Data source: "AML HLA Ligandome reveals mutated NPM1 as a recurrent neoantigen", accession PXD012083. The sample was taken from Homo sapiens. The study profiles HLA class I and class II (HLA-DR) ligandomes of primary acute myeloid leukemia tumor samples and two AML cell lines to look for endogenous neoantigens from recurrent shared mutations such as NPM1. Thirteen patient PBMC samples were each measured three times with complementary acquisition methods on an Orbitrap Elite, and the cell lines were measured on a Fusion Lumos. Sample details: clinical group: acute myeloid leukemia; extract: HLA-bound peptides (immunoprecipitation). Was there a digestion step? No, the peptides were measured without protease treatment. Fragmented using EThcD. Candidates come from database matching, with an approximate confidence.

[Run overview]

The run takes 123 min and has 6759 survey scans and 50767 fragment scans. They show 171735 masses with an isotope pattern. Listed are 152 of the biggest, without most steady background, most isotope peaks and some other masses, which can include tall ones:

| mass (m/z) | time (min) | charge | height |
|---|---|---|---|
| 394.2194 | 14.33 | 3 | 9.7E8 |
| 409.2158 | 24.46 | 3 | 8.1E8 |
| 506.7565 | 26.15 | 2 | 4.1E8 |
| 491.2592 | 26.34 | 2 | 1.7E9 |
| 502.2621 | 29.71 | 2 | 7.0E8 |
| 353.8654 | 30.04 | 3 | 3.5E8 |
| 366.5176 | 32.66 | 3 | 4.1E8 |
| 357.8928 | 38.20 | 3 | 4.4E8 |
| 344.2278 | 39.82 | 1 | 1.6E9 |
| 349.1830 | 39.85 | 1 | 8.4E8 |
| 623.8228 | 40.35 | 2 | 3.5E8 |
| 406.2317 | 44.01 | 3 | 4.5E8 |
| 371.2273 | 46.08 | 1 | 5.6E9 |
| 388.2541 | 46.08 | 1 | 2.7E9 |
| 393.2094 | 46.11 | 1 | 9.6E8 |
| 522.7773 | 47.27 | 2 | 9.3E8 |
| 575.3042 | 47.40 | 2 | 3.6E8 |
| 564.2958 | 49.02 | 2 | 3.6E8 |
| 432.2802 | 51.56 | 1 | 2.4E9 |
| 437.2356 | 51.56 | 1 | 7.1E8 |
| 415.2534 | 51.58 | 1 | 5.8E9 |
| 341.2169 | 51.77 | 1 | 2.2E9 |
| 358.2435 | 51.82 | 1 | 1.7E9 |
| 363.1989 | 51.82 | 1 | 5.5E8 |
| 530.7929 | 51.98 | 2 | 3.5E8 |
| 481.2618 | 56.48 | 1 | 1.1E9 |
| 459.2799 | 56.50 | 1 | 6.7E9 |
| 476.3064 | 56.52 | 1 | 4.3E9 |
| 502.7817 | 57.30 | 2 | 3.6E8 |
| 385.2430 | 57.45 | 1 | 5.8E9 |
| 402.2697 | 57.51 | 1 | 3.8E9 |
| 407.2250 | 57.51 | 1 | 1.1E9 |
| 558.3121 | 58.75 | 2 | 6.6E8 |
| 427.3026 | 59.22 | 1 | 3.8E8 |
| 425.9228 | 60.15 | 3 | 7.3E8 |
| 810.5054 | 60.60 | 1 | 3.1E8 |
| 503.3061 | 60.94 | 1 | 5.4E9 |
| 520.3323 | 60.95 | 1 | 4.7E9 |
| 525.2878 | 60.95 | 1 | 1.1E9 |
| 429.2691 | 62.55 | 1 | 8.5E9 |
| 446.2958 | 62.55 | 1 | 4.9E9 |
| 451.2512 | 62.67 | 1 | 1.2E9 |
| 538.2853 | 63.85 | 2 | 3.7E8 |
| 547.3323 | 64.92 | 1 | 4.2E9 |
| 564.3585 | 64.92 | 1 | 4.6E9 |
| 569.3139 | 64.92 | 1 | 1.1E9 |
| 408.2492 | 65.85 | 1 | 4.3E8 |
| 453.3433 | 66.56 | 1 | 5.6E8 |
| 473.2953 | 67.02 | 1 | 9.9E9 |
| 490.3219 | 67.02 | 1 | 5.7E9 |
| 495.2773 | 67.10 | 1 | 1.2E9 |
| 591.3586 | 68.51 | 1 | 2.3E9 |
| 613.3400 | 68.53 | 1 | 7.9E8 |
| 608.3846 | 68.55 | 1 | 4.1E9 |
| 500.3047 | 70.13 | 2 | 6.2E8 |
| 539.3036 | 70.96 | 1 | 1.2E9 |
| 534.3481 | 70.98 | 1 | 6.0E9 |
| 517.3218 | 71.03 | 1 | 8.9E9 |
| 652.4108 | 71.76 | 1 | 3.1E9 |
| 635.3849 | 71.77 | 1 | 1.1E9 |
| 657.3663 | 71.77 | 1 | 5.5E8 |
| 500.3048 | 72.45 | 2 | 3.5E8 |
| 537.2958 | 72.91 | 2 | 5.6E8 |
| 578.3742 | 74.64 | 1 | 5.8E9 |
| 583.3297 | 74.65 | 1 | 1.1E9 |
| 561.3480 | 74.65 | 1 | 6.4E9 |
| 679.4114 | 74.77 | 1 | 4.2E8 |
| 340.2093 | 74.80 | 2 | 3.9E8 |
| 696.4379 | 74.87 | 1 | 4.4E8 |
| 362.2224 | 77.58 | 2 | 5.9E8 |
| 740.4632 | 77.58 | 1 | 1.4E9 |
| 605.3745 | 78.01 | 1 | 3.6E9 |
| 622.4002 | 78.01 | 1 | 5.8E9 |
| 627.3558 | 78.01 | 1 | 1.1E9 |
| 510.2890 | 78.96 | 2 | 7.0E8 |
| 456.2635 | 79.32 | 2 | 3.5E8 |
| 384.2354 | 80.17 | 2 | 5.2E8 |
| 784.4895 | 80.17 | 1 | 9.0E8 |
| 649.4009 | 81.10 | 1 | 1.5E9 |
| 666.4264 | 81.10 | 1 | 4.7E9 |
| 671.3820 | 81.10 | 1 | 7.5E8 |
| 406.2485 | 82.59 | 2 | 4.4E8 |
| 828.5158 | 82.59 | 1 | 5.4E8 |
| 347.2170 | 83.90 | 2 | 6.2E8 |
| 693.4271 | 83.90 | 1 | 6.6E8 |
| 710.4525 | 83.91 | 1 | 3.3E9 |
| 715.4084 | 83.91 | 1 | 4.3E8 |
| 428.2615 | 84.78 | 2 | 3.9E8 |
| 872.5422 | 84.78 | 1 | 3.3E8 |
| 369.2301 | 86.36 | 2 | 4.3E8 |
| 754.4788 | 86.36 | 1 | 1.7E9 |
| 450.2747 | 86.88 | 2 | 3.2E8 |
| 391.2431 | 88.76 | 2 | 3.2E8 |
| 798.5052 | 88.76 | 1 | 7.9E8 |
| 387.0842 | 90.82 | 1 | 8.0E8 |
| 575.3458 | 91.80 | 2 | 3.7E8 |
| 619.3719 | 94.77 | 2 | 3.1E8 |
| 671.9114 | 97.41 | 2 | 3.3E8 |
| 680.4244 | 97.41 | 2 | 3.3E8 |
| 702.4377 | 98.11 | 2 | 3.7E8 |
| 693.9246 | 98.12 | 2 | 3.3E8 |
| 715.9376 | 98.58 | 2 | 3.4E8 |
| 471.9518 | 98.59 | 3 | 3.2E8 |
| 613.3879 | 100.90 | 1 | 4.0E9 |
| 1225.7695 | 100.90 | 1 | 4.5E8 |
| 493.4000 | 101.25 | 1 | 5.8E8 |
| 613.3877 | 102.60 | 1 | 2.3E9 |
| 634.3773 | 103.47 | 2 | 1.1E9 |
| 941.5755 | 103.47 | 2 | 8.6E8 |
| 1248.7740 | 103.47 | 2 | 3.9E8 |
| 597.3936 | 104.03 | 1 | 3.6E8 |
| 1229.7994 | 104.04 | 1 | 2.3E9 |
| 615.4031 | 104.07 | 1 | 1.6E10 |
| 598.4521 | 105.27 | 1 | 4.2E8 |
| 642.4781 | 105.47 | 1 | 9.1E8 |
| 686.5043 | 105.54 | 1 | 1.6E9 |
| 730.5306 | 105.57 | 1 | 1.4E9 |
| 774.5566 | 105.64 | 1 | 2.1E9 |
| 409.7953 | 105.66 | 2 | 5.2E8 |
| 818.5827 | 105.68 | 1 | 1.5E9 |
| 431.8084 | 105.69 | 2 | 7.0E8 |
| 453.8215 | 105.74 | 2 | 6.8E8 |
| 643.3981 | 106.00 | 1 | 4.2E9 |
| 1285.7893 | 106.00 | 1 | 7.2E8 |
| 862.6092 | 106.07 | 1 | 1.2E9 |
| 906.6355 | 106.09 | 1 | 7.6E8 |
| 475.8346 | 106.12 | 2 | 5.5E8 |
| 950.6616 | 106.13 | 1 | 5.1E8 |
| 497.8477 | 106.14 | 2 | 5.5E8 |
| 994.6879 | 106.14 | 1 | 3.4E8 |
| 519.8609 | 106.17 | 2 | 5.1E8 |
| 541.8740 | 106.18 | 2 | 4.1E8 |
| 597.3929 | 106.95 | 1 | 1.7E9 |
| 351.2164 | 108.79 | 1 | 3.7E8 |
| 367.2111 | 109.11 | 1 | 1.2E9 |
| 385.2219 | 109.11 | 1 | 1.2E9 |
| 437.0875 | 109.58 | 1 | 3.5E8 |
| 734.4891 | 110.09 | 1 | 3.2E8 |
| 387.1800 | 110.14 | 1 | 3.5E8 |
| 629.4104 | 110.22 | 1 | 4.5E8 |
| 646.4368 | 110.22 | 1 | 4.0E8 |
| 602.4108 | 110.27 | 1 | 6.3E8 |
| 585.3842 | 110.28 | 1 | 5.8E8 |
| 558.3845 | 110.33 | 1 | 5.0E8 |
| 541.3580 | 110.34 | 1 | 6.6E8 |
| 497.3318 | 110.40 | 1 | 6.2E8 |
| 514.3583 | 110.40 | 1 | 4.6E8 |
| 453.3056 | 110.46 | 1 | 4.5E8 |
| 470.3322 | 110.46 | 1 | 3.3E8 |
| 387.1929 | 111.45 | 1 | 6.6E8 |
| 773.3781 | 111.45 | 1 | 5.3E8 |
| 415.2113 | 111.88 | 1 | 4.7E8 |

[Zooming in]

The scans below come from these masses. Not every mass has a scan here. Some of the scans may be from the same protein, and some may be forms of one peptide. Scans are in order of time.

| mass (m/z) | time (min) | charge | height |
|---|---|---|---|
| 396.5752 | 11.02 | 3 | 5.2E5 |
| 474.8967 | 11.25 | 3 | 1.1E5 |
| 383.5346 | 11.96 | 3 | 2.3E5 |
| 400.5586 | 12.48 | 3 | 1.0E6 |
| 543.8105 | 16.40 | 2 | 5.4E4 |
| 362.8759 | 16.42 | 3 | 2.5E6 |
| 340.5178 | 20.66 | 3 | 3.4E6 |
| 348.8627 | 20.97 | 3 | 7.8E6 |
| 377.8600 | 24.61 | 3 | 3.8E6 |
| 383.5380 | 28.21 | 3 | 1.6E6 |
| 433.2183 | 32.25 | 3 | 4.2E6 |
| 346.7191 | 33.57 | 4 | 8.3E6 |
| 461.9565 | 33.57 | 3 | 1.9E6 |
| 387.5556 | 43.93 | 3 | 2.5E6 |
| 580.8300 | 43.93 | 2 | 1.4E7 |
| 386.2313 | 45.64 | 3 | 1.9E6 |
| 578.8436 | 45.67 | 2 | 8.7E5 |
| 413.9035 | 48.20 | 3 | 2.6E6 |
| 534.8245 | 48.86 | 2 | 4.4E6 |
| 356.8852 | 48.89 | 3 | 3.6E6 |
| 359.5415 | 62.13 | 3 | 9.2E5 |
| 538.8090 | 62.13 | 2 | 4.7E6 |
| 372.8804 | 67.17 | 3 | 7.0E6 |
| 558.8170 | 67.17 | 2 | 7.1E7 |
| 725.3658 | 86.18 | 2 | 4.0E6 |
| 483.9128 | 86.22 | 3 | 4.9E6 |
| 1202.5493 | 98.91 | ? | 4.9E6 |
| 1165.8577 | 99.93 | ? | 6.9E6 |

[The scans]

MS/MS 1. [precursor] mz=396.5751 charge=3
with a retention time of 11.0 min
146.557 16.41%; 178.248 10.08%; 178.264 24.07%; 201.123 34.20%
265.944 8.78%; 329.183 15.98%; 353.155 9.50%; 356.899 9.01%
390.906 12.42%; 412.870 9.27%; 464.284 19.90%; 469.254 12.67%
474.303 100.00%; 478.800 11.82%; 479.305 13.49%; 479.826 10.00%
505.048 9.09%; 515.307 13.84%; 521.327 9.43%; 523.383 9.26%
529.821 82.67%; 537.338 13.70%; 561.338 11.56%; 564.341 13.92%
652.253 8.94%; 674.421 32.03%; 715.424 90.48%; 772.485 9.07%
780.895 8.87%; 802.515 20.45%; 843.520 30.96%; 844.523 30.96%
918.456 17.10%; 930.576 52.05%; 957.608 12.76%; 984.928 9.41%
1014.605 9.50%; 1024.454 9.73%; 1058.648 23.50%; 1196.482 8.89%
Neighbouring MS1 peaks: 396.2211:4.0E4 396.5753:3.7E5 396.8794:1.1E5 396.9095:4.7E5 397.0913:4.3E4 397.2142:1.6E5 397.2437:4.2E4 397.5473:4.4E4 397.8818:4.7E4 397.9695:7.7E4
Potential peptides:
  NTIKSLKQQK (confident)
From: Golgin subfamily A member 8N (GOLGA8N, F8WBI6) (or a close relative)
Peak assignments:
146.557 16.41% unassigned; 178.248 10.08% unassigned; 178.264 24.07% unassigned; 201.123 34.20% internal-SL
265.944 8.78% unassigned; 329.183 15.98% b3; 353.155 9.50% unassigned; 356.899 9.01% unassigned
390.906 12.42% unassigned; 412.870 9.27% unassigned; 464.284 19.90% unassigned; 469.254 12.67% unassigned
474.303 100.00% c4; 478.800 11.82% unassigned; 479.305 13.49% unassigned; 479.826 10.00% unassigned
505.048 9.09% unassigned; 515.307 13.84% z4; 521.327 9.43% unassigned; 523.383 9.26% unassigned
529.821 82.67% c9^2; 537.338 13.70% y9^2; 561.338 11.56% c5; 564.341 13.92% unassigned
652.253 8.94% unassigned; 674.421 32.03% c6; 715.424 90.48% z6; 772.485 9.07% unassigned
780.895 8.87% unassigned; 802.515 20.45% c7; 843.520 30.96% z7; 844.523 30.96% z7+H
918.456 17.10% unassigned; 930.576 52.05% c8; 957.608 12.76% z8+H; 984.928 9.41% unassigned
1014.605 9.50% unassigned; 1024.454 9.73% unassigned; 1058.648 23.50% unassigned; 1196.482 8.89% unassigned

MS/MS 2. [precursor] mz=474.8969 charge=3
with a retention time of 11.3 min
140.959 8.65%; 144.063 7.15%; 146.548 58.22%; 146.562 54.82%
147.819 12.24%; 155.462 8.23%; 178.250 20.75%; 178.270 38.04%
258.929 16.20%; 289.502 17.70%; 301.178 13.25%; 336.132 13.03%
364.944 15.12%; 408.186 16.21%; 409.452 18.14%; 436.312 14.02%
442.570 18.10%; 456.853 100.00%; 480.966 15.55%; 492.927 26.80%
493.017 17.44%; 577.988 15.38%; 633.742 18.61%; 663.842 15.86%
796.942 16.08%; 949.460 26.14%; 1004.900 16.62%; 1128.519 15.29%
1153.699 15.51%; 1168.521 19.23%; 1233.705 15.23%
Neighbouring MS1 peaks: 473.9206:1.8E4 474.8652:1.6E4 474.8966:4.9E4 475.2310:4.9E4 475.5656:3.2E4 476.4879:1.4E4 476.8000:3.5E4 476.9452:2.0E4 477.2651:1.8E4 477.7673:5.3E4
Potential peptides: not identified

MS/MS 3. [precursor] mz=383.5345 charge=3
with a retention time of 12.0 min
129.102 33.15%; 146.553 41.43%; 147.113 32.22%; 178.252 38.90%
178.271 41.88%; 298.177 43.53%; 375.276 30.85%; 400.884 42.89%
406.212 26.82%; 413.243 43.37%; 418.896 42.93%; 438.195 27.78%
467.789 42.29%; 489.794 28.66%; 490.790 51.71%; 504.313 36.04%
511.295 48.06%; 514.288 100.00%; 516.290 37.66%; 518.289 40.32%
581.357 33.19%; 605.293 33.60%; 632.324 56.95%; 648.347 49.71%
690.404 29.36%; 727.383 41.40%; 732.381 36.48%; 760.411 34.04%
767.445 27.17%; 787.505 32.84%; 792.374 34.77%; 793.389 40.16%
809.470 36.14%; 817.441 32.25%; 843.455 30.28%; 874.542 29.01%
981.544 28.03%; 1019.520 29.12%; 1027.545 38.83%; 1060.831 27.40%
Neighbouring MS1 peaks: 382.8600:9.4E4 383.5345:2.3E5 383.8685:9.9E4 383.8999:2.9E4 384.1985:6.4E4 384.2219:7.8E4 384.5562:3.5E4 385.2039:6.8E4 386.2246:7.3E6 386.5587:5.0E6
Potential peptides:
  HVYTGGKGCVK (confident)
From: Transducin-like enhancer protein 4 (TLE4, Q04727) (or a close relative)
Peak assignments:
129.102 33.15% y1-H2O; 146.553 41.43% unassigned; 147.113 32.22% y1; 178.252 38.90% unassigned
178.271 41.88% unassigned; 298.177 43.53% unassigned; 375.276 30.85% unassigned; 400.884 42.89% unassigned
406.212 26.82% y4; 413.243 43.37% unassigned; 418.896 42.93% unassigned; 438.195 27.78% unassigned
467.789 42.29% unassigned; 489.794 28.66% unassigned; 490.790 51.71% unassigned; 504.313 36.04% unassigned
511.295 48.06% unassigned; 514.288 100.00% unassigned; 516.290 37.66% unassigned; 518.289 40.32% z5
581.357 33.19% unassigned; 605.293 33.60% unassigned; 632.324 56.95% c6; 648.347 49.71% y7
690.404 29.36% unassigned; 727.383 41.40% unassigned; 732.381 36.48% y8-NH3; 760.411 34.04% c7
767.445 27.17% unassigned; 787.505 32.84% unassigned; 792.374 34.77% unassigned; 793.389 40.16% unassigned
809.470 36.14% unassigned; 817.441 32.25% c8; 843.455 30.28% unassigned; 874.542 29.01% unassigned
981.544 28.03% unassigned; 1019.520 29.12% c10; 1027.545 38.83% unassigned; 1060.831 27.40% unassigned

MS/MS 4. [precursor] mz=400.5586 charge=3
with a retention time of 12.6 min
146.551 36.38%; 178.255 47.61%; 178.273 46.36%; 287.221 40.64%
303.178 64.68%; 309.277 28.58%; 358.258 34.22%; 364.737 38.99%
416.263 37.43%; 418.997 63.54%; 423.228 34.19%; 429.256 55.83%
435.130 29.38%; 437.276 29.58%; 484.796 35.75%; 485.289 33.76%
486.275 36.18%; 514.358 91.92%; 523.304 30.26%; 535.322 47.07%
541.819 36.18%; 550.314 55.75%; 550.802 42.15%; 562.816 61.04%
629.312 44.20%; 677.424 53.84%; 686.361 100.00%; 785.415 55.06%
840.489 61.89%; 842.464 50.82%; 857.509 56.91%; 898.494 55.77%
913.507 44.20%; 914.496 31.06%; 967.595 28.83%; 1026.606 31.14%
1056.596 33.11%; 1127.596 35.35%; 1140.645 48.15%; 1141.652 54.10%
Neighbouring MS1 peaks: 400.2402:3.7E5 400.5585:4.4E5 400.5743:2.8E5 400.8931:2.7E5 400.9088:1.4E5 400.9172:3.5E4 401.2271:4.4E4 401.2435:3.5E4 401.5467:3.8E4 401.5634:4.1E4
Potential peptides:
  ERLRRENQV (confident)
From: Bone marrow stromal antigen 2 (BST2, Q10589)
Peak assignments:
146.551 36.38% unassigned; 178.255 47.61% unassigned; 178.273 46.36% unassigned; 287.221 40.64% unassigned
303.178 64.68% c2; 309.277 28.58% unassigned; 358.258 34.22% unassigned; 364.737 38.99% c5^2
416.263 37.43% c3; 418.997 63.54% unassigned; 423.228 34.19% unassigned; 429.256 55.83% c6^2
435.130 29.38% unassigned; 437.276 29.58% unassigned; 484.796 35.75% unassigned; 485.289 33.76% unassigned
486.275 36.18% c7^2; 514.358 91.92% unassigned; 523.304 30.26% unassigned; 535.322 47.07% unassigned
541.819 36.18% unassigned; 550.314 55.75% c8^2; 550.802 42.15% unassigned; 562.816 61.04% unassigned
629.312 44.20% z5; 677.424 53.84% unassigned; 686.361 100.00% unassigned; 785.415 55.06% z6
840.489 61.89% b6; 842.464 50.82% unassigned; 857.509 56.91% c6; 898.494 55.77% z7
913.507 44.20% unassigned; 914.496 31.06% unassigned; 967.595 28.83% unassigned; 1026.606 31.14% unassigned
1056.596 33.11% unassigned; 1127.596 35.35% unassigned; 1140.645 48.15% unassigned; 1141.652 54.10% unassigned

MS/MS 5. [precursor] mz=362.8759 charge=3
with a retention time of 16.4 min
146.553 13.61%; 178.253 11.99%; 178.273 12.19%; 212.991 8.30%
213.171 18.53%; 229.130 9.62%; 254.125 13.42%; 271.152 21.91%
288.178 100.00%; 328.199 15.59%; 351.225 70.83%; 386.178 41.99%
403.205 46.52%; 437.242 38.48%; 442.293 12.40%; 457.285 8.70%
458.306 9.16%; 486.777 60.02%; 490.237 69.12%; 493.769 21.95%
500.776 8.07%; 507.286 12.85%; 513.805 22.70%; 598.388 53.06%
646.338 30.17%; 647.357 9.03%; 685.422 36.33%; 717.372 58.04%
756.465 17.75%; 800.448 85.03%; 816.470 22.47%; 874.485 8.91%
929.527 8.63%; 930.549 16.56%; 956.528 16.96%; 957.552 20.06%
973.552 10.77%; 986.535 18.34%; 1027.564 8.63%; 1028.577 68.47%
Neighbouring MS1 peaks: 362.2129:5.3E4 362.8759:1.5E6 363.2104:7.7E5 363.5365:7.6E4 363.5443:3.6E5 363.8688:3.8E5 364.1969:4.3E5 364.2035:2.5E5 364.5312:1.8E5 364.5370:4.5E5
Potential peptides:
  NRDSRARVL (confident)
From: Transcription termination factor 2 (TTF2, Q9UNY4)
Peak assignments:
146.553 13.61% unassigned; 178.253 11.99% unassigned; 178.273 12.19% unassigned; 212.991 8.30% unassigned
213.171 18.53% unassigned; 229.130 9.62% unassigned; 254.125 13.42% b2-NH3; 271.152 21.91% b2
288.178 100.00% c2; 328.199 15.59% unassigned; 351.225 70.83% y6^2; 386.178 41.99% b3
403.205 46.52% c3; 437.242 38.48% c7^2; 442.293 12.40% z4; 457.285 8.70% unassigned
458.306 9.16% y4; 486.777 60.02% c8^2; 490.237 69.12% c4; 493.769 21.95% unassigned
500.776 8.07% unassigned; 507.286 12.85% unassigned; 513.805 22.70% unassigned; 598.388 53.06% z5
646.338 30.17% c5; 647.357 9.03% unassigned; 685.422 36.33% z6; 717.372 58.04% c6
756.465 17.75% unassigned; 800.448 85.03% z7; 816.470 22.47% y7; 874.485 8.91% unassigned
929.527 8.63% unassigned; 930.549 16.56% unassigned; 956.528 16.96% unassigned; 957.552 20.06% unassigned
973.552 10.77% unassigned; 986.535 18.34% unassigned; 1027.564 8.63% unassigned; 1028.577 68.47% unassigned

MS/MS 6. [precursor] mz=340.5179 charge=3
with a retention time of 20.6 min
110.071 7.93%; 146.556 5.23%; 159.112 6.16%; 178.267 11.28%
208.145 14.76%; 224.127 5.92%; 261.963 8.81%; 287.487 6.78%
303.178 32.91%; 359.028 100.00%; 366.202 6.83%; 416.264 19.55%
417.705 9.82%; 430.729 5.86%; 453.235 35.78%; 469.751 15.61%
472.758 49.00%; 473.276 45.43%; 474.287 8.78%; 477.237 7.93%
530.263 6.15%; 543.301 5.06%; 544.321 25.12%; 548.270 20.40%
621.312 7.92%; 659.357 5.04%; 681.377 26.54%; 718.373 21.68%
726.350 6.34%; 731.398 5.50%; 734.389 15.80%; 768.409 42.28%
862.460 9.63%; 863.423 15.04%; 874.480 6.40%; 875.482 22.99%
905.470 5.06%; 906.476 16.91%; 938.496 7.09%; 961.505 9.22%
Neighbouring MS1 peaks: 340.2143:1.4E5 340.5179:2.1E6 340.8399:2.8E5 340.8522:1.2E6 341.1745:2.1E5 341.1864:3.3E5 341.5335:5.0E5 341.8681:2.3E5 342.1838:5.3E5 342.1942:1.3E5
Potential peptides:
  ERIGAHSHI (confident)
From: RuvB-like 2 (RUVBL2, Q9Y230)
Peak assignments:
110.071 7.93% H immonium; 146.556 5.23% unassigned; 159.112 6.16% unassigned; 178.267 11.28% unassigned
208.145 14.76% unassigned; 224.127 5.92% unassigned; 261.963 8.81% unassigned; 287.487 6.78% unassigned
303.178 32.91% c2; 359.028 100.00% unassigned; 366.202 6.83% unassigned; 416.264 19.55% c3
417.705 9.82% unassigned; 430.729 5.86% unassigned; 453.235 35.78% c8^2; 469.751 15.61% unassigned
472.758 49.00% unassigned; 473.276 45.43% c4; 474.287 8.78% unassigned; 477.237 7.93% z4
530.263 6.15% unassigned; 543.301 5.06% unassigned; 544.321 25.12% c5; 548.270 20.40% z5
621.312 7.92% y6; 659.357 5.04% unassigned; 681.377 26.54% c6; 718.373 21.68% z7
726.350 6.34% unassigned; 731.398 5.50% unassigned; 734.389 15.80% y7; 768.409 42.28% c7
862.460 9.63% unassigned; 863.423 15.04% unassigned; 874.480 6.40% z8; 875.482 22.99% z8+H
905.470 5.06% c8; 906.476 16.91% unassigned; 938.496 7.09% unassigned; 961.505 9.22% unassigned

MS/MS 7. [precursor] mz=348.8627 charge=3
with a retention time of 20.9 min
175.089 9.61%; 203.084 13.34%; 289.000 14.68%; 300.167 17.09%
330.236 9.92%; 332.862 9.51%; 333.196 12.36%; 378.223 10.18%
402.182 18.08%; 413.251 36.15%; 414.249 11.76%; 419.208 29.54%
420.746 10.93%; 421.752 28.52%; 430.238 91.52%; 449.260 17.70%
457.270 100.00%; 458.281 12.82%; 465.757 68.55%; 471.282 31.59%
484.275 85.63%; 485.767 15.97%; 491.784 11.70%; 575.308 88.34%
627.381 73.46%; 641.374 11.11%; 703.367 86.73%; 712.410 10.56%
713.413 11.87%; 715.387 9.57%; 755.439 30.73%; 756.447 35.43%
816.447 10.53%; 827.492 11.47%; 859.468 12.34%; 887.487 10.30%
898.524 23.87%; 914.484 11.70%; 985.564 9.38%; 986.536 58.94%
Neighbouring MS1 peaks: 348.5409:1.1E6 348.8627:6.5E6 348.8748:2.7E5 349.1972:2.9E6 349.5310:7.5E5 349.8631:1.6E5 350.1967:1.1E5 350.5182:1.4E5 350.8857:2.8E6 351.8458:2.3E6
Potential peptides:
  MAAQRQRAL (confident)
From: Poly(U)-binding-splicing factor PUF60 (PUF60, Q9UHX1)
Peak assignments:
175.089 9.61% a2; 203.084 13.34% b2; 289.000 14.68% unassigned; 300.167 17.09% unassigned
330.236 9.92% unassigned; 332.862 9.51% unassigned; 333.196 12.36% unassigned; 378.223 10.18% z6^2
402.182 18.08% b4; 413.251 36.15% unassigned; 414.249 11.76% unassigned; 419.208 29.54% c4
420.746 10.93% unassigned; 421.752 28.52% y7^2; 430.238 91.52% c7^2; 449.260 17.70% z8^2
457.270 100.00% y8^2; 458.281 12.82% unassigned; 465.757 68.55% c8^2; 471.282 31.59% z4
484.275 85.63% unassigned; 485.767 15.97% unassigned; 491.784 11.70% unassigned; 575.308 88.34% c5
627.381 73.46% z5; 641.374 11.11% unassigned; 703.367 86.73% c6; 712.410 10.56% unassigned
713.413 11.87% unassigned; 715.387 9.57% unassigned; 755.439 30.73% z6; 756.447 35.43% z6+H
816.447 10.53% unassigned; 827.492 11.47% unassigned; 859.468 12.34% c7; 887.487 10.30% unassigned
898.524 23.87% z8+H; 914.484 11.70% unassigned; 985.564 9.38% unassigned; 986.536 58.94% unassigned

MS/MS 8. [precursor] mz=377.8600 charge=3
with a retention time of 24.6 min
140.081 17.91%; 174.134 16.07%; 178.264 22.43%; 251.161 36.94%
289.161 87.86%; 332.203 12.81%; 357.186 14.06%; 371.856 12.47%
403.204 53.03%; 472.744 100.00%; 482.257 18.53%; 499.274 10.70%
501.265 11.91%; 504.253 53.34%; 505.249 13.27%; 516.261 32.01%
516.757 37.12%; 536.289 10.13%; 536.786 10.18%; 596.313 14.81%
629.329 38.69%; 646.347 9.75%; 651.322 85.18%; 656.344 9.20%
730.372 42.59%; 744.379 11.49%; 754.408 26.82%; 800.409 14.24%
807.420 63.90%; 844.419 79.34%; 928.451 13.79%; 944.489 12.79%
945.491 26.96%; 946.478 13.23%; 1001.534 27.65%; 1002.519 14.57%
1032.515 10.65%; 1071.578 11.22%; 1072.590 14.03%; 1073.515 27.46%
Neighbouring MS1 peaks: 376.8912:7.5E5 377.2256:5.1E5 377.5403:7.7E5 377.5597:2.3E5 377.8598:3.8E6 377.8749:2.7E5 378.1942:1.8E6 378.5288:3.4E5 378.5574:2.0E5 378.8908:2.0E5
Potential peptides:
  DRNTFRHSV (confident)
From: Cellular tumor antigen p53 (TP53, P04637)
Peak assignments:
140.081 17.91% unassigned; 174.134 16.07% unassigned; 178.264 22.43% unassigned; 251.161 36.94% unassigned
289.161 87.86% c2; 332.203 12.81% unassigned; 357.186 14.06% unassigned; 371.856 12.47% parent-H2O^3
403.204 53.03% c3; 472.744 100.00% c7^2; 482.257 18.53% z4; 499.274 10.70% unassigned
501.265 11.91% unassigned; 504.253 53.34% c4; 505.249 13.27% unassigned; 516.261 32.01% c8^2
516.757 37.12% unassigned; 536.289 10.13% unassigned; 536.786 10.18% unassigned; 596.313 14.81% unassigned
629.329 38.69% z5; 646.347 9.75% unassigned; 651.322 85.18% c5; 656.344 9.20% unassigned
730.372 42.59% z6; 744.379 11.49% unassigned; 754.408 26.82% unassigned; 800.409 14.24% unassigned
807.420 63.90% c6; 844.419 79.34% z7; 928.451 13.79% unassigned; 944.489 12.79% c7
945.491 26.96% unassigned; 946.478 13.23% unassigned; 1001.534 27.65% z8+H; 1002.519 14.57% unassigned
1032.515 10.65% unassigned; 1071.578 11.22% unassigned; 1072.590 14.03% unassigned; 1073.515 27.46% unassigned

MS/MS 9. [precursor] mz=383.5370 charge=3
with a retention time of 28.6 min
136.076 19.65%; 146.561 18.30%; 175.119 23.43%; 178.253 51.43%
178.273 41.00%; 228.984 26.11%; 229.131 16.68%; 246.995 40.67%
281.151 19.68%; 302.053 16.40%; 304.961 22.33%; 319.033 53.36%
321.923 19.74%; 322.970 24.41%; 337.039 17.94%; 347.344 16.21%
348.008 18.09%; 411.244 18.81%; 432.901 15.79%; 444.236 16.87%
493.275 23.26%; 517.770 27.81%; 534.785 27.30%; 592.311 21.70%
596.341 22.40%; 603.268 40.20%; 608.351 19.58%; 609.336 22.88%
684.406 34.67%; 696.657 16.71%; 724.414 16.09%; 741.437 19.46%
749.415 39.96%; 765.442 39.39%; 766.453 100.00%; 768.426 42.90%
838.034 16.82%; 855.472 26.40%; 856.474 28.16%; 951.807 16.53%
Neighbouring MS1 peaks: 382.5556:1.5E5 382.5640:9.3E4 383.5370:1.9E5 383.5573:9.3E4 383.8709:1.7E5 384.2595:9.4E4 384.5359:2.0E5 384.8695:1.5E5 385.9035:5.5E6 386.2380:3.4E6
Potential peptides:
  YNNGHRKFL (confident)
From: Golgin subfamily A member 8N (GOLGA8N, F8WBI6) (or a close relative)
Peak assignments:
136.076 19.65% Y immonium; 146.561 18.30% unassigned; 175.119 23.43% unassigned; 178.253 51.43% unassigned
178.273 41.00% unassigned; 228.984 26.11% unassigned; 229.131 16.68% unassigned; 246.995 40.67% unassigned
281.151 19.68% unassigned; 302.053 16.40% unassigned; 304.961 22.33% unassigned; 319.033 53.36% unassigned
321.923 19.74% unassigned; 322.970 24.41% unassigned; 337.039 17.94% unassigned; 347.344 16.21% unassigned
348.008 18.09% unassigned; 411.244 18.81% unassigned; 432.901 15.79% unassigned; 444.236 16.87% c7^2
493.275 23.26% y8^2; 517.770 27.81% c8^2; 534.785 27.30% unassigned; 592.311 21.70% unassigned
596.341 22.40% unassigned; 603.268 40.20% c5; 608.351 19.58% unassigned; 609.336 22.88% unassigned
684.406 34.67% z5; 696.657 16.71% unassigned; 724.414 16.09% unassigned; 741.437 19.46% z6
749.415 39.96% unassigned; 765.442 39.39% unassigned; 766.453 100.00% unassigned; 768.426 42.90% unassigned
838.034 16.82% unassigned; 855.472 26.40% z7; 856.474 28.16% z7 iso1; 951.807 16.53% unassigned

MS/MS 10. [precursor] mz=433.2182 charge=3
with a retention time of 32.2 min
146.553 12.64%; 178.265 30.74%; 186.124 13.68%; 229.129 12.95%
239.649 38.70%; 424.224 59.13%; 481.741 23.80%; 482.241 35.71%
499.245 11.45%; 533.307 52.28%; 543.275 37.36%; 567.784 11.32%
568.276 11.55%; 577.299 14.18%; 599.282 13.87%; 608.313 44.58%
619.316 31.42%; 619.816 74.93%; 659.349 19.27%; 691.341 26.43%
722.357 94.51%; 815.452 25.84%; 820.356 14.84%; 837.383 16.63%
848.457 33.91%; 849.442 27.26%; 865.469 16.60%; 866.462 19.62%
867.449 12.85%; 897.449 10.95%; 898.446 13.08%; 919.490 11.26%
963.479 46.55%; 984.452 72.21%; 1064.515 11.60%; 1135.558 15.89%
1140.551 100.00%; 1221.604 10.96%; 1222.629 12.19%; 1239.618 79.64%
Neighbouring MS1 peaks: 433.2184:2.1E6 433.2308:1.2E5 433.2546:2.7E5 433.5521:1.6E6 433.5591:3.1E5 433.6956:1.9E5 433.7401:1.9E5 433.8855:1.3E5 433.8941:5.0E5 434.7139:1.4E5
Potential peptides:
  FATDRNDFRR (confident)
From: Mitochondrial import receptor subunit TOM6 homolog (TOMM6, Q96B49)
Peak assignments:
146.553 12.64% unassigned; 178.265 30.74% unassigned; 186.124 13.68% unassigned; 229.129 12.95% unassigned
239.649 38.70% y3^2; 424.224 59.13% z6^2; 481.741 23.80% z7^2; 482.241 35.71% unassigned
499.245 11.45% unassigned; 533.307 52.28% unassigned; 543.275 37.36% unassigned; 567.784 11.32% z9^2
568.276 11.55% unassigned; 577.299 14.18% z4; 599.282 13.87% unassigned; 608.313 44.58% c5
619.316 31.42% unassigned; 619.816 74.93% unassigned; 659.349 19.27% unassigned; 691.341 26.43% z5
722.357 94.51% c6; 815.452 25.84% unassigned; 820.356 14.84% b7; 837.383 16.63% c7
848.457 33.91% unassigned; 849.442 27.26% unassigned; 865.469 16.60% unassigned; 866.462 19.62% unassigned
867.449 12.85% unassigned; 897.449 10.95% unassigned; 898.446 13.08% unassigned; 919.490 11.26% unassigned
963.479 46.55% z7+H; 984.452 72.21% c8; 1064.515 11.60% unassigned; 1135.558 15.89% z9+H
1140.551 100.00% c9; 1221.604 10.96% unassigned; 1222.629 12.19% unassigned; 1239.618 79.64% unassigned

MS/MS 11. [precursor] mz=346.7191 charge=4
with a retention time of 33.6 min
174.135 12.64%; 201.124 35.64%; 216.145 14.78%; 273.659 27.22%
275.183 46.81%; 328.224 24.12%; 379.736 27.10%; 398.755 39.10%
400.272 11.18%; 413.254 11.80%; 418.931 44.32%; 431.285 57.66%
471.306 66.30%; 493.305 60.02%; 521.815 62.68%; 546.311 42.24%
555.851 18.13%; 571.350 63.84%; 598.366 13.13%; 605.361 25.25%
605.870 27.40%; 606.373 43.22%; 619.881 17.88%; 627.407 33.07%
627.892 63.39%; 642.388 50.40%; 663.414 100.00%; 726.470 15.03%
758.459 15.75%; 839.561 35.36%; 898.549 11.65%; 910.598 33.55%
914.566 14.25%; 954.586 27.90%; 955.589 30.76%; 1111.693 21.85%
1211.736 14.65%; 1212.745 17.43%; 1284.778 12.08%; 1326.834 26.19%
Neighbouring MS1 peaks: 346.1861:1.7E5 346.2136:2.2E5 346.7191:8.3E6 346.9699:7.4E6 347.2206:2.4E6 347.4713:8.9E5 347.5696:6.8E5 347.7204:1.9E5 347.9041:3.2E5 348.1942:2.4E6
Potential peptides:
  RTRDLVRAGVLK (confident)
From: Small ribosomal subunit protein mS23 (MRPS23, Q9Y3D9)
Peak assignments:
174.135 12.64% c1; 201.124 35.64% unassigned; 216.145 14.78% c3^2; 273.659 27.22% c4^2
275.183 46.81% c2; 328.224 24.12% unassigned; 379.736 27.10% c6^2; 398.755 39.10% unassigned
400.272 11.18% z4; 413.254 11.80% b11^3; 418.931 44.32% c11^3; 431.285 57.66% c3
471.306 66.30% z5; 493.305 60.02% c8^2; 521.815 62.68% c9^2; 546.311 42.24% c4
555.851 18.13% z10^2; 571.350 63.84% c10^2; 598.366 13.13% unassigned; 605.361 25.25% unassigned
605.870 27.40% y11-NH3^2; 606.373 43.22% z11^2; 619.881 17.88% unassigned; 627.407 33.07% z6
627.892 63.39% c11^2; 642.388 50.40% unassigned; 663.414 100.00% unassigned; 726.470 15.03% z7
758.459 15.75% c6; 839.561 35.36% z8; 898.549 11.65% unassigned; 910.598 33.55% unassigned
914.566 14.25% c7; 954.586 27.90% z9; 955.589 30.76% z9+H; 1111.693 21.85% z10+H
1211.736 14.65% z11; 1212.745 17.43% z11+H; 1284.778 12.08% unassigned; 1326.834 26.19% unassigned

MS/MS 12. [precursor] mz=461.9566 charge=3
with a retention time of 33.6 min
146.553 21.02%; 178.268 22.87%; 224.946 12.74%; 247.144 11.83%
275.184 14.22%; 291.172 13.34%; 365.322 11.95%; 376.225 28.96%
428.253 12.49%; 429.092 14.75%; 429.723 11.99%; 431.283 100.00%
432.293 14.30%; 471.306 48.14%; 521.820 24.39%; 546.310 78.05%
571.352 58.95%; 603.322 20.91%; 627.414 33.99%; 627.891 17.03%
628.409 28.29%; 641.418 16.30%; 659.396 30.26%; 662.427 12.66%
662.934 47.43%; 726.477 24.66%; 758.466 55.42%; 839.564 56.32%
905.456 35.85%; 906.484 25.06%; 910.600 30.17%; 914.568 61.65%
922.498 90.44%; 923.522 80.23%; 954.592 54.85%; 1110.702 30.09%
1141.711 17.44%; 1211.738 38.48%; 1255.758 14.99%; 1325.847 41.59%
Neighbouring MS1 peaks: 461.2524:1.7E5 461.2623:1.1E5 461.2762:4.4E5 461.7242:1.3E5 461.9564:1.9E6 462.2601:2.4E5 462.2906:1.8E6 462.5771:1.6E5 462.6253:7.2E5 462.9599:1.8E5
Same neutral mass as scan 11, in a different charge state and at about the same time. The peaks in common include that scan's c10^2, c11^2, z5, z6, z7, z8, z9 and z11.
Potential peptides:
  RTRDLVRAGVLK (confident)
From: Small ribosomal subunit protein mS23 (MRPS23, Q9Y3D9)
Peak assignments:
146.553 21.02% unassigned; 178.268 22.87% unassigned; 224.946 12.74% unassigned; 247.144 11.83% unassigned
275.184 14.22% c2; 291.172 13.34% unassigned; 365.322 11.95% unassigned; 376.225 28.96% unassigned
428.253 12.49% unassigned; 429.092 14.75% unassigned; 429.723 11.99% unassigned; 431.283 100.00% c3
432.293 14.30% unassigned; 471.306 48.14% z5; 521.820 24.39% c9^2; 546.310 78.05% c4
571.352 58.95% c10^2; 603.322 20.91% unassigned; 627.414 33.99% z6; 627.891 17.03% c11^2
628.409 28.29% unassigned; 641.418 16.30% unassigned; 659.396 30.26% c5; 662.427 12.66% unassigned
662.934 47.43% unassigned; 726.477 24.66% z7; 758.466 55.42% c6; 839.564 56.32% z8
905.456 35.85% unassigned; 906.484 25.06% unassigned; 910.600 30.17% unassigned; 914.568 61.65% c7
922.498 90.44% unassigned; 923.522 80.23% unassigned; 954.592 54.85% z9; 1110.702 30.09% z10
1141.711 17.44% c10; 1211.738 38.48% z11; 1255.758 14.99% unassigned; 1325.847 41.59% unassigned

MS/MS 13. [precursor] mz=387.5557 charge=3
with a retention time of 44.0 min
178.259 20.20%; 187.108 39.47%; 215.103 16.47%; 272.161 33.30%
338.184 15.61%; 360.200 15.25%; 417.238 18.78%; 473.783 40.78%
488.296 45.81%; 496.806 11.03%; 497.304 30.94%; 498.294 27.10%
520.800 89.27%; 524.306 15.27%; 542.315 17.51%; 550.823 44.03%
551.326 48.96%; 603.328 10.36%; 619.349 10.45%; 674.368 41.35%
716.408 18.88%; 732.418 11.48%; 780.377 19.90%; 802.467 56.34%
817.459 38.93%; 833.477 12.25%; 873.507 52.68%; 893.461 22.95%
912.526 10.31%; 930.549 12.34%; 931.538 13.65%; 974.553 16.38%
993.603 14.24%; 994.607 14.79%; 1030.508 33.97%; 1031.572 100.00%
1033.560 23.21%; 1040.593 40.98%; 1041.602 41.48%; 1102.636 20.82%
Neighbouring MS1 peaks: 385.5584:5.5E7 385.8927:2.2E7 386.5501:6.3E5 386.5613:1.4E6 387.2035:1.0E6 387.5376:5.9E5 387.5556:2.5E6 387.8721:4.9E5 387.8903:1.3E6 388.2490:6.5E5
Potential peptides:
  DVITIDKATGK (confident)
From: RuvB-like 2 (RUVBL2, Q9Y230)
Peak assignments:
178.259 20.20% unassigned; 187.108 39.47% a2; 215.103 16.47% b2; 272.161 33.30% unassigned
338.184 15.61% unassigned; 360.200 15.25% z4; 417.238 18.78% y8^2; 473.783 40.78% y9^2
488.296 45.81% z5; 496.806 11.03% unassigned; 497.304 30.94% unassigned; 498.294 27.10% unassigned
520.800 89.27% unassigned; 524.306 15.27% b5-H2O; 542.315 17.51% b5; 550.823 44.03% unassigned
551.326 48.96% unassigned; 603.328 10.36% z6; 619.349 10.45% y6; 674.368 41.35% c6
716.408 18.88% z7; 732.418 11.48% y7; 780.377 19.90% unassigned; 802.467 56.34% c7
817.459 38.93% z8; 833.477 12.25% y8; 873.507 52.68% c8; 893.461 22.95% unassigned
912.526 10.31% unassigned; 930.549 12.34% z9; 931.538 13.65% unassigned; 974.553 16.38% c9
993.603 14.24% unassigned; 994.607 14.79% unassigned; 1030.508 33.97% unassigned; 1031.572 100.00% c10
1033.560 23.21% unassigned; 1040.593 40.98% unassigned; 1041.602 41.48% unassigned; 1102.636 20.82% unassigned

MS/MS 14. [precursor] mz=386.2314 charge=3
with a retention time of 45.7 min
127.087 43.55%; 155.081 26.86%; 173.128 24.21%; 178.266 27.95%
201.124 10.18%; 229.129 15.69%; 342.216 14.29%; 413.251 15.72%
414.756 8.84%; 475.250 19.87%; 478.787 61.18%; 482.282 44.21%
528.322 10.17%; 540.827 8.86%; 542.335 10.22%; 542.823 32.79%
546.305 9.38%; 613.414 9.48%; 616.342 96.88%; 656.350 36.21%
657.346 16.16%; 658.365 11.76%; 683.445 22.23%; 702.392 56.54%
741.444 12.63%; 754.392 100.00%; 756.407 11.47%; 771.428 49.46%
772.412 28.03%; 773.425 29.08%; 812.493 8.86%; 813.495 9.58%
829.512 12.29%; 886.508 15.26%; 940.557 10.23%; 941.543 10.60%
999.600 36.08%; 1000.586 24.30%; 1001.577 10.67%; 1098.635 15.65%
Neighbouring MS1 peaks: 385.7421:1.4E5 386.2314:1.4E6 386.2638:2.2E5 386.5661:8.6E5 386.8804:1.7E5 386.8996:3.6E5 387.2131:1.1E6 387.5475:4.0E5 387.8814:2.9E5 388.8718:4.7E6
Potential peptides:
  TVQEARALLR (confident)
From: EKC/KEOPS complex subunit TP53RK (TP53RK, Q96S44)
Peak assignments:
127.087 43.55% unassigned; 155.081 26.86% unassigned; 173.128 24.21% a2; 178.266 27.95% unassigned
201.124 10.18% b2; 229.129 15.69% unassigned; 342.216 14.29% unassigned; 413.251 15.72% unassigned
414.756 8.84% y7^2; 475.250 19.87% c4; 478.787 61.18% y8^2; 482.282 44.21% unassigned
528.322 10.17% y9^2; 540.827 8.86% unassigned; 542.335 10.22% unassigned; 542.823 32.79% unassigned
546.305 9.38% unassigned; 613.414 9.48% z5+H; 616.342 96.88% unassigned; 656.350 36.21% unassigned
657.346 16.16% unassigned; 658.365 11.76% unassigned; 683.445 22.23% z6; 702.392 56.54% c6
741.444 12.63% unassigned; 754.392 100.00% unassigned; 756.407 11.47% b7; 771.428 49.46% unassigned
772.412 28.03% unassigned; 773.425 29.08% c7; 812.493 8.86% z7; 813.495 9.58% z7+H
829.512 12.29% unassigned; 886.508 15.26% c8; 940.557 10.23% z8; 941.543 10.60% unassigned
999.600 36.08% c9; 1000.586 24.30% unassigned; 1001.577 10.67% unassigned; 1098.635 15.65% unassigned

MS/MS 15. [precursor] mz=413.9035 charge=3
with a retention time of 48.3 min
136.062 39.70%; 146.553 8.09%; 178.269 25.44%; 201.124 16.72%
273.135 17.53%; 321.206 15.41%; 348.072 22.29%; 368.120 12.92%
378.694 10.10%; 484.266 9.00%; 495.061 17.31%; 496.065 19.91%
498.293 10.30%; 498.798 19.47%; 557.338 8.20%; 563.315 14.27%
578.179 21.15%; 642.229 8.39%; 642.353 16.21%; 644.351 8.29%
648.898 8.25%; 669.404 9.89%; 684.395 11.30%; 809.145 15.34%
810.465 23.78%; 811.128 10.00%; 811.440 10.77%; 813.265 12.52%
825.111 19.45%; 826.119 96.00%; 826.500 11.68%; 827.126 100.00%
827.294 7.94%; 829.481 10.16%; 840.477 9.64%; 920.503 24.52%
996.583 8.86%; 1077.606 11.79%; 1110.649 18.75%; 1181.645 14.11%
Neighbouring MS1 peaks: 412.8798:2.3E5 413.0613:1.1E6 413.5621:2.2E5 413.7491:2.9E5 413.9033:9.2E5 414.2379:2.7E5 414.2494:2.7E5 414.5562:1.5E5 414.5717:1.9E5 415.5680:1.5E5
Potential peptides:
  FRYLSRREL (confident)
From: Lysine-specific demethylase 2A (KDM2A, Q9Y2K7)
Peak assignments:
136.062 39.70% unassigned; 146.553 8.09% unassigned; 178.269 25.44% unassigned; 201.124 16.72% unassigned
273.135 17.53% unassigned; 321.206 15.41% c2; 348.072 22.29% unassigned; 368.120 12.92% unassigned
378.694 10.10% unassigned; 484.266 9.00% c3; 495.061 17.31% unassigned; 496.065 19.91% unassigned
498.293 10.30% unassigned; 498.798 19.47% c7^2; 557.338 8.20% z4; 563.315 14.27% c8^2
578.179 21.15% unassigned; 642.229 8.39% unassigned; 642.353 16.21% unassigned; 644.351 8.29% z5
648.898 8.25% unassigned; 669.404 9.89% unassigned; 684.395 11.30% c5; 809.145 15.34% unassigned
810.465 23.78% unassigned; 811.128 10.00% unassigned; 811.440 10.77% unassigned; 813.265 12.52% unassigned
825.111 19.45% unassigned; 826.119 96.00% unassigned; 826.500 11.68% unassigned; 827.126 100.00% unassigned
827.294 7.94% unassigned; 829.481 10.16% unassigned; 840.477 9.64% c6; 920.503 24.52% z7
996.583 8.86% c7; 1077.606 11.79% unassigned; 1110.649 18.75% unassigned; 1181.645 14.11% unassigned

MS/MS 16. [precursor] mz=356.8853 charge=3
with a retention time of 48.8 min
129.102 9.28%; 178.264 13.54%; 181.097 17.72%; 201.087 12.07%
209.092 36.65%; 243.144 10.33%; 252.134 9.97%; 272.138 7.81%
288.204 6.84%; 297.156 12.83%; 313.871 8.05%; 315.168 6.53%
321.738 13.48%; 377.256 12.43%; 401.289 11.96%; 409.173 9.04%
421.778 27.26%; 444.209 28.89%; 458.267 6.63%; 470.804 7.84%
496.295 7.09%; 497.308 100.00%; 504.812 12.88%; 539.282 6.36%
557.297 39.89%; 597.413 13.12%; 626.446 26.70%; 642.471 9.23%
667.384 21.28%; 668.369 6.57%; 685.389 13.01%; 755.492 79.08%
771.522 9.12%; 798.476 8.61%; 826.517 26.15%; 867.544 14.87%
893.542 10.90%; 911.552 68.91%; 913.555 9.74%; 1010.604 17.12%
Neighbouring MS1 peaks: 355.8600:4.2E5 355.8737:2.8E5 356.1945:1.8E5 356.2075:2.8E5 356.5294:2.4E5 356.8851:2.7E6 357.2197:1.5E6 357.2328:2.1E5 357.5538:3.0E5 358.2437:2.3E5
Potential peptides:
  EPAEIKIIR (confident)
From: Spartin (SPART, Q8N0X7)
Peak assignments:
129.102 9.28% unassigned; 178.264 13.54% unassigned; 181.097 17.72% unassigned; 201.087 12.07% internal-AE
209.092 36.65% b2-H2O; 243.144 10.33% unassigned; 252.134 9.97% unassigned; 272.138 7.81% unassigned
288.204 6.84% y2; 297.156 12.83% unassigned; 313.871 8.05% y8^3; 315.168 6.53% c3
321.738 13.48% y5^2; 377.256 12.43% y6-H2O^2; 401.289 11.96% y3; 409.173 9.04% b4-H2O
421.778 27.26% y7^2; 444.209 28.89% c4; 458.267 6.63% unassigned; 470.804 7.84% unassigned
496.295 7.09% unassigned; 497.308 100.00% unassigned; 504.812 12.88% unassigned; 539.282 6.36% unassigned
557.297 39.89% c5; 597.413 13.12% unassigned; 626.446 26.70% z5; 642.471 9.23% y5
667.384 21.28% unassigned; 668.369 6.57% b6; 685.389 13.01% c6; 755.492 79.08% z6
771.522 9.12% y6; 798.476 8.61% c7; 826.517 26.15% z7; 867.544 14.87% unassigned
893.542 10.90% unassigned; 911.552 68.91% c8; 913.555 9.74% unassigned; 1010.604 17.12% unassigned

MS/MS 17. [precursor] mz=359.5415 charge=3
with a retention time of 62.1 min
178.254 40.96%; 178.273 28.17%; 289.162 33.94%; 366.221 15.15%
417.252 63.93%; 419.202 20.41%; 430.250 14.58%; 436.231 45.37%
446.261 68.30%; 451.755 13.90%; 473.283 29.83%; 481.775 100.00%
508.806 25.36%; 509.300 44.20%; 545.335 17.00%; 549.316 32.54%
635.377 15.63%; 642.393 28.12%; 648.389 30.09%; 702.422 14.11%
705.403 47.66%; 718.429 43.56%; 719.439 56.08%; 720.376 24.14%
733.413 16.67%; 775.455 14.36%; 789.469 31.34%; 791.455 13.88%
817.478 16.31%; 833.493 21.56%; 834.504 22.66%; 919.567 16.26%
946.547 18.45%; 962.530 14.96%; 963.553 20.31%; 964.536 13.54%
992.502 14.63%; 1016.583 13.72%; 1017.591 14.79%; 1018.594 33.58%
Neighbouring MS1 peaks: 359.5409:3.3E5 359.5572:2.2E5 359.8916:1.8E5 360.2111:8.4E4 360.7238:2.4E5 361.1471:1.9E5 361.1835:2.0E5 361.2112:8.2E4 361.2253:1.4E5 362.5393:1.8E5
Potential peptides:
  DRFLVGKEL (confident)
From: BAH and coiled-coil domain-containing protein 1 (BAHCC1, Q9P281)
Peak assignments:
178.254 40.96% unassigned; 178.273 28.17% unassigned; 289.162 33.94% c2; 366.221 15.15% unassigned
417.252 63.93% c7^2; 419.202 20.41% b3; 430.250 14.58% z4; 436.231 45.37% c3
446.261 68.30% y4; 451.755 13.90% unassigned; 473.283 29.83% z8^2; 481.775 100.00% c8^2
508.806 25.36% unassigned; 509.300 44.20% unassigned; 545.335 17.00% y5; 549.316 32.54% c4
635.377 15.63% unassigned; 642.393 28.12% z6; 648.389 30.09% c5; 702.422 14.11% unassigned
705.403 47.66% c6; 718.429 43.56% unassigned; 719.439 56.08% unassigned; 720.376 24.14% unassigned
733.413 16.67% unassigned; 775.455 14.36% unassigned; 789.469 31.34% z7; 791.455 13.88% unassigned
817.478 16.31% unassigned; 833.493 21.56% c7; 834.504 22.66% unassigned; 919.567 16.26% unassigned
946.547 18.45% unassigned; 962.530 14.96% c8; 963.553 20.31% unassigned; 964.536 13.54% unassigned
992.502 14.63% unassigned; 1016.583 13.72% unassigned; 1017.591 14.79% unassigned; 1018.594 33.58% unassigned

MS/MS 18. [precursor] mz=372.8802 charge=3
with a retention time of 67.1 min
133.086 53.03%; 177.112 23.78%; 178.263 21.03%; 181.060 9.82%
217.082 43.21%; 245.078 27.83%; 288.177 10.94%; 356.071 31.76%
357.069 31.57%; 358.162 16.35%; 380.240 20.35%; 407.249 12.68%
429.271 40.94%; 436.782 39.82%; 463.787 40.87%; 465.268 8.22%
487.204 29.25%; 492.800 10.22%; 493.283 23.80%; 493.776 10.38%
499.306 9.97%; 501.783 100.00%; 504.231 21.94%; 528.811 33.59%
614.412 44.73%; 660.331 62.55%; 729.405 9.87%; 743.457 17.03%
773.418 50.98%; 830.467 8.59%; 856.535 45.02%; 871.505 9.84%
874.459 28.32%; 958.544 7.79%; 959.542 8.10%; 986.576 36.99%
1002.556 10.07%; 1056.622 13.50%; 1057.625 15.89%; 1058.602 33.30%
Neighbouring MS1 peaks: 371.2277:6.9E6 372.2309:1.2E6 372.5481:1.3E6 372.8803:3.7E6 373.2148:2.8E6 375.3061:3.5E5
Potential peptides:
  DELERITKL (confident)
From: E3 ubiquitin-protein ligase HECTD1 (HECTD1, Q9ULT8)
Peak assignments:
133.086 53.03% unassigned; 177.112 23.78% unassigned; 178.263 21.03% unassigned; 181.060 9.82% unassigned
217.082 43.21% a2; 245.078 27.83% b2; 288.177 10.94% unassigned; 356.071 31.76% unassigned
357.069 31.57% unassigned; 358.162 16.35% b3; 380.240 20.35% y6^2; 407.249 12.68% unassigned
429.271 40.94% unassigned; 436.782 39.82% y7^2; 463.787 40.87% unassigned; 465.268 8.22% unassigned
487.204 29.25% b4; 492.800 10.22% unassigned; 493.283 23.80% unassigned; 493.776 10.38% unassigned
499.306 9.97% unassigned; 501.783 100.00% c8^2; 504.231 21.94% c4; 528.811 33.59% unassigned
614.412 44.73% z5; 660.331 62.55% c5; 729.405 9.87% unassigned; 743.457 17.03% z6
773.418 50.98% c6; 830.467 8.59% unassigned; 856.535 45.02% z7; 871.505 9.84% unassigned
874.459 28.32% c7; 958.544 7.79% unassigned; 959.542 8.10% unassigned; 986.576 36.99% unassigned
1002.556 10.07% c8; 1056.622 13.50% unassigned; 1057.625 15.89% unassigned; 1058.602 33.30% unassigned

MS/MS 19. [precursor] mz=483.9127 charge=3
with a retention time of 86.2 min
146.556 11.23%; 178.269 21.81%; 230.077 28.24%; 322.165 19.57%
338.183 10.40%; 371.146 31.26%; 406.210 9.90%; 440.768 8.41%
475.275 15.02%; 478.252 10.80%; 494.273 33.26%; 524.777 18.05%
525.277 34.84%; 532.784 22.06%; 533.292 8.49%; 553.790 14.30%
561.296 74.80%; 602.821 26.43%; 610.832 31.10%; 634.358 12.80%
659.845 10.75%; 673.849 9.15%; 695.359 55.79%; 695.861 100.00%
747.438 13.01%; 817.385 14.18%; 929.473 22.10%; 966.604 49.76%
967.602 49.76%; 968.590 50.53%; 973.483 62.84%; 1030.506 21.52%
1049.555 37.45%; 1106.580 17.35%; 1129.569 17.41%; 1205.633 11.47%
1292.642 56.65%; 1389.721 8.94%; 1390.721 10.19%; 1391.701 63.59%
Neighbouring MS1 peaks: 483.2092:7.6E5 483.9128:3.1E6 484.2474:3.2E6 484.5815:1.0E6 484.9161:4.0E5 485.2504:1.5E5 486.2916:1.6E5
Potential peptides:
  DNVGDWLRGVYR (confident)
From: Mitochondrial import receptor subunit TOM6 homolog (TOMM6, Q96B49)
Peak assignments:
146.556 11.23% unassigned; 178.269 21.81% unassigned; 230.077 28.24% b2; 322.165 19.57% z2
338.183 10.40% y2; 371.146 31.26% unassigned; 406.210 9.90% unassigned; 440.768 8.41% unassigned
475.275 15.02% y7^2; 478.252 10.80% z4; 494.273 33.26% y4; 524.777 18.05% z8^2
525.277 34.84% unassigned; 532.784 22.06% y8^2; 533.292 8.49% unassigned; 553.790 14.30% unassigned
561.296 74.80% y9^2; 602.821 26.43% z10^2; 610.832 31.10% y10^2; 634.358 12.80% z5
659.845 10.75% z11^2; 673.849 9.15% unassigned; 695.359 55.79% unassigned; 695.861 100.00% unassigned
747.438 13.01% z6; 817.385 14.18% c7; 929.473 22.10% unassigned; 966.604 49.76% unassigned
967.602 49.76% unassigned; 968.590 50.53% unassigned; 973.483 62.84% c8; 1030.506 21.52% c9
1049.555 37.45% z8+H; 1106.580 17.35% z9+H; 1129.569 17.41% c10; 1205.633 11.47% unassigned
1292.642 56.65% c11; 1389.721 8.94% unassigned; 1390.721 10.19% unassigned; 1391.701 63.59% unassigned

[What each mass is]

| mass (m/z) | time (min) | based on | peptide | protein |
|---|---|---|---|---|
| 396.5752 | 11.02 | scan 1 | NTIKSLKQQK | GOLGA8N (or a close relative) |
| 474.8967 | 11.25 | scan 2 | unknown | - |
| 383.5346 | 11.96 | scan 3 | HVYTGGKGCVK | TLE4 (or a close relative) |
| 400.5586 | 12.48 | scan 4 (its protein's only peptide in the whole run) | ERLRRENQV | BST2 (rests on one peptide) |
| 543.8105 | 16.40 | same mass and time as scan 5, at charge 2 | NRDSRARVL | TTF2 |
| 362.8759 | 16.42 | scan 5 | NRDSRARVL | TTF2 |
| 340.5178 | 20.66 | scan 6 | ERIGAHSHI | RUVBL2 |
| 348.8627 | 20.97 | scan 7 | MAAQRQRAL | PUF60 |
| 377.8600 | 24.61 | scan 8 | DRNTFRHSV | TP53 |
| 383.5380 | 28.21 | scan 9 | YNNGHRKFL | GOLGA8N (or a close relative) |
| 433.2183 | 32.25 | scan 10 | FATDRNDFRR | TOMM6 |
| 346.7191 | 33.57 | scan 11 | RTRDLVRAGVLK | MRPS23 |
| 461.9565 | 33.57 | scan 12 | RTRDLVRAGVLK | MRPS23 |
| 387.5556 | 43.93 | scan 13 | DVITIDKATGK | RUVBL2 |
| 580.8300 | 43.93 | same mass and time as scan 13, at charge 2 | DVITIDKATGK | RUVBL2 |
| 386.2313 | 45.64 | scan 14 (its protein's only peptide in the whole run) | TVQEARALLR | TP53RK (rests on one peptide) |
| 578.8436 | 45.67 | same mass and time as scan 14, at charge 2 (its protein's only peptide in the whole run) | TVQEARALLR | TP53RK (rests on one peptide) |
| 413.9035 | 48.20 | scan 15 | FRYLSRREL | KDM2A |
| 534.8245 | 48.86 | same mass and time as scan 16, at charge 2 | EPAEIKIIR | SPART |
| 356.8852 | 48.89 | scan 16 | EPAEIKIIR | SPART |
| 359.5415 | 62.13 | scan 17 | DRFLVGKEL | BAHCC1 |
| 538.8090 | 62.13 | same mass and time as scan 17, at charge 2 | DRFLVGKEL | BAHCC1 |
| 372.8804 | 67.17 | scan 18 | DELERITKL | HECTD1 |
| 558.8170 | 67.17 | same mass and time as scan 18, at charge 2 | DELERITKL | HECTD1 |
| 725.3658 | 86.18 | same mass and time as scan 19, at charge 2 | DNVGDWLRGVYR | TOMM6 |
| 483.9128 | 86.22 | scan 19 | DNVGDWLRGVYR | TOMM6 |
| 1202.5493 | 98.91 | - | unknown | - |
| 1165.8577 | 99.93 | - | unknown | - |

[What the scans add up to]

- Scans 1 and 9: 2 peptides of Golgin subfamily A member 8N (GOLGA8N, F8WBI6). These scans cover residues 98-107 and 539-547 of its 632 residues. Each could also come from a close relative.
- Scans 6 and 13: 2 peptides of RuvB-like 2 (RUVBL2, Q9Y230). These scans cover residues 20-28 and 191-201 of its 463 residues.
- Scans 10 and 19: 2 peptides of Mitochondrial import receptor subunit TOM6 homolog (TOMM6, Q96B49). These scans cover residues 22-43 of its 74 residues.